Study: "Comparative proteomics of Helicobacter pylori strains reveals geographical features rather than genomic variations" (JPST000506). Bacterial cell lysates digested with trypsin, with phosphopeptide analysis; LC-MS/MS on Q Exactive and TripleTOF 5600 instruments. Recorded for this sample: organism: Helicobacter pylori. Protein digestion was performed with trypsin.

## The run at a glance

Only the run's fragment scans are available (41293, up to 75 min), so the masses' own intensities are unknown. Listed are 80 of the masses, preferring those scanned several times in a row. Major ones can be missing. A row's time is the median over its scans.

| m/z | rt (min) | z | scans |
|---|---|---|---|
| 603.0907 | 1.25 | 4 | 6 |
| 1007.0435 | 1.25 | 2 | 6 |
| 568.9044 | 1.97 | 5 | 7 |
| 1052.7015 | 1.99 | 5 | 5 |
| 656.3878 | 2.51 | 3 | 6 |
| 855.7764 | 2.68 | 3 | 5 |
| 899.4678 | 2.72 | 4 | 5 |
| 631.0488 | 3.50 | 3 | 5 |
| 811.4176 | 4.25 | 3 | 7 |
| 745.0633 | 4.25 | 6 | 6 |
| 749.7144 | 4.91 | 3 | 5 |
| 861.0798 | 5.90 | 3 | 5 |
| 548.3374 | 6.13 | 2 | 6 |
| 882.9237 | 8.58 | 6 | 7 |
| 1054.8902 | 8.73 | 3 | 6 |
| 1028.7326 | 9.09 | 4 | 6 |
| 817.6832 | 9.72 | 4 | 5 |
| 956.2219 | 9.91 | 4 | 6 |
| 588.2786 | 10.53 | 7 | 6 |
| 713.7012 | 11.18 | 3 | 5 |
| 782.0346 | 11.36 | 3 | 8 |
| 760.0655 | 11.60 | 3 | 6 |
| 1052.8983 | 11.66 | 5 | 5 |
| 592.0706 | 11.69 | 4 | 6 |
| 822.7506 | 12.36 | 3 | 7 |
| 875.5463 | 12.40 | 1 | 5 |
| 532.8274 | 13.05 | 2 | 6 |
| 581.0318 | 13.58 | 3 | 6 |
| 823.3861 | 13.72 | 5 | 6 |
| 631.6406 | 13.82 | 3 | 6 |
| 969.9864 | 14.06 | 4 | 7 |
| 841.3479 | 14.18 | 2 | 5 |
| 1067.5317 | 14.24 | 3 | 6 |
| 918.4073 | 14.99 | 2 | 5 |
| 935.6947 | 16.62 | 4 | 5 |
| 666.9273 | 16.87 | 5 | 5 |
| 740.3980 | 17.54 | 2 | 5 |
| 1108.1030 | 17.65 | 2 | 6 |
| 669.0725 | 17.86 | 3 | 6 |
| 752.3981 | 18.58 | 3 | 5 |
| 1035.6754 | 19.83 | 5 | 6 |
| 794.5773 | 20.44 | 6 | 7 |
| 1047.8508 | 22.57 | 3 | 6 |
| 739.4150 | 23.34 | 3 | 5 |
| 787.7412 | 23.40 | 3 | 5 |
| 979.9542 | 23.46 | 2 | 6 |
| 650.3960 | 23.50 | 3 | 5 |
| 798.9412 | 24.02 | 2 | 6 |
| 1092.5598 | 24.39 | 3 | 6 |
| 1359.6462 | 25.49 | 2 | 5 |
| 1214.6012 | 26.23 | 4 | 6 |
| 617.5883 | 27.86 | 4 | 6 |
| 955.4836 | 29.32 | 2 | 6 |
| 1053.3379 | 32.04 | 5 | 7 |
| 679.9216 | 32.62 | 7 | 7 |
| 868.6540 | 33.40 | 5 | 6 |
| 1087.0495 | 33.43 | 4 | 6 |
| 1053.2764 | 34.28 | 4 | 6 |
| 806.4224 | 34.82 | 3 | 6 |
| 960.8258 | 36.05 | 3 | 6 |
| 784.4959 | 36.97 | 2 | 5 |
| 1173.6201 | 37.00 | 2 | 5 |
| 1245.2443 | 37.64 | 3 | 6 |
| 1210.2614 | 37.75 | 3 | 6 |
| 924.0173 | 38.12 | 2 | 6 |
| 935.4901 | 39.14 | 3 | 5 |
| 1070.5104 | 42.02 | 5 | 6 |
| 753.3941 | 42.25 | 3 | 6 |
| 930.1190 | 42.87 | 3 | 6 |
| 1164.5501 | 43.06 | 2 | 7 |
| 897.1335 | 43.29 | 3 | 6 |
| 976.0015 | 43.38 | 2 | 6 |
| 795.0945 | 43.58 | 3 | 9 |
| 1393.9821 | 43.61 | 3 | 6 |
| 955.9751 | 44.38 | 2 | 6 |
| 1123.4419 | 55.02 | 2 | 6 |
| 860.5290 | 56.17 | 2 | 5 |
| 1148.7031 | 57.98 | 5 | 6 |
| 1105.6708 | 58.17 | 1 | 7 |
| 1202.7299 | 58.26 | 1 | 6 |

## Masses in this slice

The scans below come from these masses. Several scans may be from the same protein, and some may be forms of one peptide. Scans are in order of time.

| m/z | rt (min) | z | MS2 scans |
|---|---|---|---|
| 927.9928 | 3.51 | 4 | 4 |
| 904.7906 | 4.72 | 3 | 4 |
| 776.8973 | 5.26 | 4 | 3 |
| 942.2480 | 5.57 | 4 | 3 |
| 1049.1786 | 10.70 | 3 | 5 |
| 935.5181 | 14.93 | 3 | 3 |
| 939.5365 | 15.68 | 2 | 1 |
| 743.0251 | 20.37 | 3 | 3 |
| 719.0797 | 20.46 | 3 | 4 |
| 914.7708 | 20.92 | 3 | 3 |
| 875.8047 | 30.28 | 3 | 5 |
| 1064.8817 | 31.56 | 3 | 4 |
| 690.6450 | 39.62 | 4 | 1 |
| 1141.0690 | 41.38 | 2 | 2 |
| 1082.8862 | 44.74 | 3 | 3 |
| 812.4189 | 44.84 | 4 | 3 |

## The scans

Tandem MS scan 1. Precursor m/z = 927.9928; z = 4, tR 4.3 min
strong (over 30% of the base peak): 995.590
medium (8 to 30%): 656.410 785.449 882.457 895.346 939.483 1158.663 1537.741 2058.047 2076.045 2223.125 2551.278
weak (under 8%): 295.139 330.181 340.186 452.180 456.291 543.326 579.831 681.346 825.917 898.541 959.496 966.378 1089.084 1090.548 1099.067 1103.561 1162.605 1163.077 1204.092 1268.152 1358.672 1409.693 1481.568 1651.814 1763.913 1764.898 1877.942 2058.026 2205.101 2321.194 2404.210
Putative peptide: LLAEAFDHFVEHQLINPTFVTQYPIEISPLAR (prob. 0.90)
Interpreted peaks: int(PIE) 340.186 | y4 456.291 | y5 543.326 | y10(2+) 579.831 | y6 656.410 | y7 785.449 | b14(2+) 825.917 | b15(2+) 882.457 | y8 898.541 | b16(2+) 939.483 | y9 995.590 | b19-17(2+) 1103.561 | y10 1158.663 | b12 1409.693 | b13 1537.741 | b15 1763.913 | b16 1877.942 | b18-18 2058.047 | b18 2076.045 | b19-18 2205.101 | b19 2223.125 | b22 2551.278

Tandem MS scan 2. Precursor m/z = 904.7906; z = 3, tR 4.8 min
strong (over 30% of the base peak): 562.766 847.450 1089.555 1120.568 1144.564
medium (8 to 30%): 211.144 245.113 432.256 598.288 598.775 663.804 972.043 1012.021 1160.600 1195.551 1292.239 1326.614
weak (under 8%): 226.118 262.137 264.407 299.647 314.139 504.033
Putative peptide: ESNAHTLIEEAMLLANQSSANLLDK (prob. 0.90)
Interpreted peaks: y2-17 245.113 | y2 262.137 | b10(2+) 562.766 | b11(2+) 598.288 | b12(2+) 663.804 | y8 847.450 | y10 1089.555 | y11 1160.600 | b11 1195.551 | b12 1326.614

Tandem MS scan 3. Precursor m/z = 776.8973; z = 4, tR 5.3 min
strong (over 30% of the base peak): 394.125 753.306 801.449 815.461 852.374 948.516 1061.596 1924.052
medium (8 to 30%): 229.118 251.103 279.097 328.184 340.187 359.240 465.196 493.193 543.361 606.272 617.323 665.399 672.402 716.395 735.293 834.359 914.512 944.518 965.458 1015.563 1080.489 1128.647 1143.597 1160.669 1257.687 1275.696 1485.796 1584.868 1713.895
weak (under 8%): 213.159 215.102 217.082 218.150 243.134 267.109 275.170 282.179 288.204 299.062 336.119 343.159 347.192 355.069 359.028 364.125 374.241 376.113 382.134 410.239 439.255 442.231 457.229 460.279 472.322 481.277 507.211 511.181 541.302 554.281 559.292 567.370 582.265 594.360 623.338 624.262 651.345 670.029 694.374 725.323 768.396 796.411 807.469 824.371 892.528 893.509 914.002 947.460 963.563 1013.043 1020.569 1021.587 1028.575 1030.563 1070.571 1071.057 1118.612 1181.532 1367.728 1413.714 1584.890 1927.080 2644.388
Putative peptide: EHDELEVIDTPLEVDLEIAHLAYIEAK (prob. 0.99)
Interpreted peaks: y2 218.150 | b2 267.109 | int(VID) 328.184 | int(PLE) 340.187 | y3 347.192 | b3-18 364.125 | b3 382.134 | int(PLEV) 439.255 | int(EVID) 457.229 | y4 460.279 | b4 511.181 | int(PLEVD) 554.281 | b10-18(2+) 582.265 | y5 623.338 | b5 624.262 | y6 694.374 | b6-18 735.293 | b6 753.306 | y7 807.469 | b7-18 834.359 | b7 852.374 | y16(2+) 914.002 | y8 944.518 | b8-18 947.460 | b8 965.458 | y18(2+) 1013.043 | y9 1015.563 | y19(2+) 1070.571 | b9 1080.489 | y20-17(2+) 1118.612 | y10 1128.647 | b10 1181.532 | y11 1257.687 | y13 1485.796 | y14 1584.868 | y15 1713.895 | y17 1924.052

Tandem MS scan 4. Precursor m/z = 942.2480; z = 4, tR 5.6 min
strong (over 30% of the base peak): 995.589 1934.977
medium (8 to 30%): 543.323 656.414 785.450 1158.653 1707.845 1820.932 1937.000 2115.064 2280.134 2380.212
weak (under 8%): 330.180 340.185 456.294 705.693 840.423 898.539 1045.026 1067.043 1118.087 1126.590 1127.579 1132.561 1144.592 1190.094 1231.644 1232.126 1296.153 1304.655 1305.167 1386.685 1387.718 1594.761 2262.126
Putative peptide: (cam)-LLAEAFDHFVEHQLINPTFVTQYPIEISPLAR (prob. 0.20); alternatively LLAEAFDH(cam)FVEHQLINPTFVTQYPIEISPLAR (prob. 0.05); alternatively LLAEAFDHFVEH(cam)QLINPTFVTQYPIEISPLAR (prob. 0.05)
The site of the modification is ambiguous.
Interpreted peaks, assuming the first: int(PIE) 340.185 | y4 456.294 | y5 543.323 | y6 656.414 | y7 785.450 | y8 898.539 | y9 995.589 | b18(2+) 1067.043 | y10 1158.653 | b20(2+) 1190.094 | b21-18(2+) 1231.644 | b21-17(2+) 1232.126 | b22-17(2+) 1296.153 | b22(2+) 1304.655 | b22(2+)+i 1305.167 | b13 1594.761 | b14 1707.845 | b15 1820.932 | b16 1934.977 | b18-18 2115.064 | b19-18 2262.126 | b19 2280.134

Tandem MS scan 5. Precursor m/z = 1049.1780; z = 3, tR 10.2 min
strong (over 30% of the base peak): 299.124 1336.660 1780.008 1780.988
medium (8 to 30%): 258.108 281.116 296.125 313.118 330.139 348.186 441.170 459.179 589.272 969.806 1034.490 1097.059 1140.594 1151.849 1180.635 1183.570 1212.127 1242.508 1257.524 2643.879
Putative peptide: SNQEYTFQTEINQLLDLM(ox)IHSLYSNK (prob. 0.60)
Interpreted peaks: b3-17 313.118 | b3 330.139 | y3 348.186 | b4-18 441.170 | b4 459.179 | y20(2+) 1212.127 | y11 1336.660

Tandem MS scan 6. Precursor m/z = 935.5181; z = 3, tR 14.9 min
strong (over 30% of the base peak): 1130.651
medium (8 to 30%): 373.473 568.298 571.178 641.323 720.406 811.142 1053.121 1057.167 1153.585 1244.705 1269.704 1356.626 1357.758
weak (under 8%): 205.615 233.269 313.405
Putative peptide: IILHSANFSTSYILNPSLLGDILFR (prob. 0.60)
Interpreted peaks: y6 720.406 | y10 1130.651 | b11-18 1153.585 | y11 1244.705 | y12 1357.758

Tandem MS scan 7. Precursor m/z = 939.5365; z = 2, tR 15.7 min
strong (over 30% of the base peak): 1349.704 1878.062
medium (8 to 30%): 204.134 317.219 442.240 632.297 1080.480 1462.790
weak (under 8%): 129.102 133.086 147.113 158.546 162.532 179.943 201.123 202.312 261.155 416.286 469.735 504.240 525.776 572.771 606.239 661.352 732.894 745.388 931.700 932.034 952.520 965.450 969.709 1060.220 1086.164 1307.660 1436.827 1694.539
Putative peptide: (cam)-RLDHLMNLIGELVLGK (prob. 0.35)
Interpreted peaks: y1-18 129.102 | y1 147.113 | y2 204.134 | y3 317.219 | y4 416.286 | b3 442.240 | b8(2+) 525.776 | b11 1349.704 | y13 1436.827 | b12 1462.790 | prec 1878.062

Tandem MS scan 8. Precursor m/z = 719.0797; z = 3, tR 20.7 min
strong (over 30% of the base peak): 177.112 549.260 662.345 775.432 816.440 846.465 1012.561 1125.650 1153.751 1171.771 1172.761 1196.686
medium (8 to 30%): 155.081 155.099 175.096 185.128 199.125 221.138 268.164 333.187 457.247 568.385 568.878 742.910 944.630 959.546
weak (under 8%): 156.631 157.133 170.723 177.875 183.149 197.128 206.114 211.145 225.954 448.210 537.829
Putative peptide: YGWKPALPVIALAILTDASR (prob. 0.99)
Interpreted peaks: int(AL-28) 157.133 | int(LP-28) 183.149 | int(AL) 185.128 | int(PV) 197.128 | int(LP) 211.145 | y3 333.187 | y4 448.210 | b8(2+) 457.247 | y5 549.260 | y6 662.345 | y7 775.432 | b7 816.440 | y8 846.465 | y9 959.546 | b9 1012.561 | b10 1125.650 | b11 1196.686

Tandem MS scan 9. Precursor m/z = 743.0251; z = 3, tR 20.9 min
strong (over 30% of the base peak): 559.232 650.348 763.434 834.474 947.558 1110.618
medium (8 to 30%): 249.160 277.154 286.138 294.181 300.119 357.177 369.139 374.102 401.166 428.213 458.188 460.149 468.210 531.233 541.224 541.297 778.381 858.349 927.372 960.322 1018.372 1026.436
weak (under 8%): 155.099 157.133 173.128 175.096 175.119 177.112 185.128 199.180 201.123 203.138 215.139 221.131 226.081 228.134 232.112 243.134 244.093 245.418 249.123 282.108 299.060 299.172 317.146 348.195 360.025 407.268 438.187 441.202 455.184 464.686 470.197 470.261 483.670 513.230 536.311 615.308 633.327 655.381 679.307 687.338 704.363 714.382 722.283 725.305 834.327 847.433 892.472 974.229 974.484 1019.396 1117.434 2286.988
Putative peptide: (cam)-IDDGTPSDC(cam)VYLAINELFK (prob. 0.75)
Interpreted peaks: int(LA-28) 157.133 | int(LA) 185.128 | int(EL-28) 215.139 | int(NE-18) 226.081 | int(IN) 228.134 | int(EL) 243.134 | int(NE) 244.093 | y2-17 277.154 | int(PSD-18) 282.108 | b2 286.138 | y2 294.181 | int(AIN) 299.172 | int(PSD) 300.119 | int(INE) 357.177 | b3 401.166 | y3 407.268 | int(AINE) 428.213 | b4 458.188 | int(PSDC(cam)) 460.149 | int(INEL) 470.261 | y4 536.311 | b5-18 541.224 | b5 559.232 | y5-17 633.327 | y5 650.348 | int(PSDC(cam)VY) 722.283 | b7-18 725.305 | y6 763.434 | y7 834.474 | b8 858.349 | y8 947.558 | b9 1018.372 | y9 1110.618 | b10 1117.434

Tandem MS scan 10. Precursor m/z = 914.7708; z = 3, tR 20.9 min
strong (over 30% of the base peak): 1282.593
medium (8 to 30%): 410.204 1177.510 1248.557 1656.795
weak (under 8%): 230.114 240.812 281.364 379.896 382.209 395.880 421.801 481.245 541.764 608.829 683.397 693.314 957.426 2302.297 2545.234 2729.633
Putative peptide: TPFDLLEHEAEIVAGYC(cam)TEYSGLK (prob. 0.60)
Interpreted peaks: b9(2+) 541.764 | y8 957.426 | y10 1177.510 | y11 1248.557 | b11 1282.593

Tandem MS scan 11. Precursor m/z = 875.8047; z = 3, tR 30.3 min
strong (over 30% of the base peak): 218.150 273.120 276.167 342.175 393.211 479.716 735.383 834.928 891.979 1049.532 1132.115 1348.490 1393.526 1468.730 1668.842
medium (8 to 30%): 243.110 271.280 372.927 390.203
Putative peptide: VNQLFEIISLPSVHQMISEIEAK (prob. 0.60)
Interpreted peaks: y2 218.150 | b3 342.175 | y15(2+) 834.928 | y13 1468.730 | y15 1668.842

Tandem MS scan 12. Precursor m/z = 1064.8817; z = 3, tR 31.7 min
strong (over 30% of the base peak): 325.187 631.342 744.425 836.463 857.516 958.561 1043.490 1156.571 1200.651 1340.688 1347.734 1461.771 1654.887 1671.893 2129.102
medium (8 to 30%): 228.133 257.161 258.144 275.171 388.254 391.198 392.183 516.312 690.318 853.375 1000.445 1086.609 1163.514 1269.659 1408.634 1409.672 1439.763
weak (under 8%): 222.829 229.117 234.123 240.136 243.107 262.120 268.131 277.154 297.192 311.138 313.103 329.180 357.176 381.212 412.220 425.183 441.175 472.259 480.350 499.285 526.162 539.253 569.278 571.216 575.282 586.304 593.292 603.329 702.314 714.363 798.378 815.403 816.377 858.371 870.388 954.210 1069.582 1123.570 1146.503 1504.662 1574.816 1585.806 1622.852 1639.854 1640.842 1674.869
Putative peptide: LNTTYNYFYLDLPLNFNQTLLDQIQK (prob. 0.99)
Interpreted peaks: b2 228.133 | int(LD) 229.117 | int(NF-28) 234.123 | int(NQ) 243.107 | y2-18 257.161 | y2-17 258.144 | int(NF) 262.120 | y2 275.171 | int(YL) 277.154 | int(YF) 311.138 | int(PLN) 325.187 | b3 329.180 | int(LDQ) 357.176 | y3 388.254 | int(YLD) 392.183 | b4-18 412.220 | int(NYF) 425.183 | int(YNY) 441.175 | y4-17 499.285 | y4 516.312 | int(FYLD) 539.253 | b5-18 575.282 | b5 593.292 | y5 631.342 | b6-17 690.318 | y6 744.425 | y14(2+) 836.463 | b7-17 853.375 | y7 857.516 | b7 870.388 | y8 958.561 | b8-17 1000.445 | y9-17 1069.582 | y9 1086.609 | b9-17 1163.514 | y10 1200.651 | y11 1347.734 | b11 1408.634 | y12 1461.771 | y14-17 1654.887 | y14 1671.893
Probable co-eluting peptide: LNYVEAVALISAHIMEEAR (2+, m/z 1065.06): b3 391.198 | y9 1043.490 | y10 1156.571 | y11 1269.659 | y12 1340.688 | y13 1439.763 | y15 1639.854

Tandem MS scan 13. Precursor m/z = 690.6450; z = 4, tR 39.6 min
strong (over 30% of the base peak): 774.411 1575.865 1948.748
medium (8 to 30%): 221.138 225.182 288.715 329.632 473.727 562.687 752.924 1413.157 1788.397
Putative peptide: ELRRPYTVAIAAYALALLGKLEGDR (prob. 0.60)
Interpreted peaks: b13(2+) 752.924 | y7 774.411 | b14 1575.865

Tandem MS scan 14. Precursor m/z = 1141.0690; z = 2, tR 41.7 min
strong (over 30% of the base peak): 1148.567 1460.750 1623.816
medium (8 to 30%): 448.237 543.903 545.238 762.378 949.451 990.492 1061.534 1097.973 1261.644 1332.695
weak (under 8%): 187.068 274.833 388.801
Putative peptide: AIEC(cam)AIYQAISAVESQVC(cam)LR (prob. 0.99)
Interpreted peaks: y3 448.237 | b5 545.238 | y6 762.378 | b8 949.451 | y8 990.492 | y9 1061.534 | y10 1148.567 | y11 1261.644 | y12 1332.695 | y13 1460.750 | y14 1623.816

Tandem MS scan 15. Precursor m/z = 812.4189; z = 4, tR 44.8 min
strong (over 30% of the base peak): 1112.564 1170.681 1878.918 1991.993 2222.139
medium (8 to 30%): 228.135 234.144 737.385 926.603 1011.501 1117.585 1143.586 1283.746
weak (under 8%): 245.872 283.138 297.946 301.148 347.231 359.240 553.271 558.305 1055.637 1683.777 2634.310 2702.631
Putative peptide: HAIFVNEDAPNLRDTNAIIEYILENFSK (prob. 0.60)
Interpreted peaks: y2 234.144 | y6 737.385 | b20(2+) 1117.585 | b17 1878.918 | b18 1991.993

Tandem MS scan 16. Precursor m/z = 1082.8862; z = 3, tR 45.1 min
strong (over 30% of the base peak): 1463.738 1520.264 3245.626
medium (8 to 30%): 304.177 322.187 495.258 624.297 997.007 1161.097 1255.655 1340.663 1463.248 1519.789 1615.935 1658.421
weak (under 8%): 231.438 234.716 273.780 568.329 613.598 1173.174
Putative peptide: HAIFVNEDAPNLRDTNAIIEYILENFSK (prob. 0.90)
Interpreted peaks: b3-18 304.177 | b3 322.187 | y4 495.258 | b5 568.329 | y5 624.297 | y20(2+) 1161.097 | y10 1255.655 | y25(2+) 1463.248 | y25(2+)+i 1463.738 | y26(2+) 1519.789

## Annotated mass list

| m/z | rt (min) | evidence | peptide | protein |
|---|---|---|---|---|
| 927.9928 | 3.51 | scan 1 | LLAEAFDHFVEHQLINPTFVTQYPIEISPLAR | lysS |
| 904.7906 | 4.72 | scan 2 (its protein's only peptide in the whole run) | ESNAHTLIEEAMLLANQSSANLLDK | VacB/RNase II family 3'-5' exoribonuclease (A0AAE7P5V4) (rests on one peptide) |
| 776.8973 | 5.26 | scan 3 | EHDELEVIDTPLEVDLEIAHLAYIEAK | a variant or close relative of Menaquinone biosynthesis decarboxylase (A0AAE7AT75) |
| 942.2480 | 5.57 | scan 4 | (cam)-LLAEAFDHFVEHQLINPTFVTQYPIEISPLAR (only a guess) | lysS, if the peptide is right |
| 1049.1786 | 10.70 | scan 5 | SNQEYTFQTEINQLLDLM(ox)IHSLYSNK (uncertain) | htpG, if the peptide is right |
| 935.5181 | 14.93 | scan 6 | IILHSANFSTSYILNPSLLGDILFR (uncertain) | Apolipoprotein N-acyltransferase (A0A496HAC1), if the peptide is right |
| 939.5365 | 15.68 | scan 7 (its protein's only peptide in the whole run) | (cam)-RLDHLMNLIGELVLGK (only a guess) | histidine kinase (A0A7K1P1L9), if the peptide is right (rests on one peptide) |
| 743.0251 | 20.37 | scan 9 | (cam)-IDDGTPSDC(cam)VYLAINELFK (uncertain) | surE, if the peptide is right |
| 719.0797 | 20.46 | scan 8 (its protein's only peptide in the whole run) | YGWKPALPVIALAILTDASR | Phosphatase PAP2 family protein (A0A4Y4XBN7) (rests on one peptide) |
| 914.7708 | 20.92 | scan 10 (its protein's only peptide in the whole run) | TPFDLLEHEAEIVAGYC(cam)TEYSGLK (uncertain) | nuoH, if the peptide is right (rests on one peptide) |
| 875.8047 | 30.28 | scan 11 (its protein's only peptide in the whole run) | VNQLFEIISLPSVHQMISEIEAK (uncertain) | Bifunctional aminodeoxychorismate synthase component I/aminotransferase (A0AAE7DVC9), if the peptide is right (rests on one peptide) |
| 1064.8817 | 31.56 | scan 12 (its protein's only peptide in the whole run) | LNTTYNYFYLDLPLNFNQTLLDQIQK | Insulinase family protein (A0AAE7TSN3) (rests on one peptide) |
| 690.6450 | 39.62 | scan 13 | ELRRPYTVAIAAYALALLGKLEGDR (uncertain) | C3 of Bos taurus, a contaminant, if the peptide is right |
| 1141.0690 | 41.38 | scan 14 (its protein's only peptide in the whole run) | AIEC(cam)AIYQAISAVESQVC(cam)LR | plsX (rests on one peptide) |
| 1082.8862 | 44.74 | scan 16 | HAIFVNEDAPNLRDTNAIIEYILENFSK | Menaquinone biosynthesis decarboxylase (A0AAE7AT75) (or a close relative) |
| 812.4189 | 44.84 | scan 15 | HAIFVNEDAPNLRDTNAIIEYILENFSK (uncertain) | Menaquinone biosynthesis decarboxylase (A0AAE7AT75) (or a close relative), if the peptide is right |

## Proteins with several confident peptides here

- Scans 3 and 16: 2 peptides of Menaquinone biosynthesis decarboxylase (HK440_05885, A0AAE7AT75) or of its close relatives. Scan 15 may belong here too.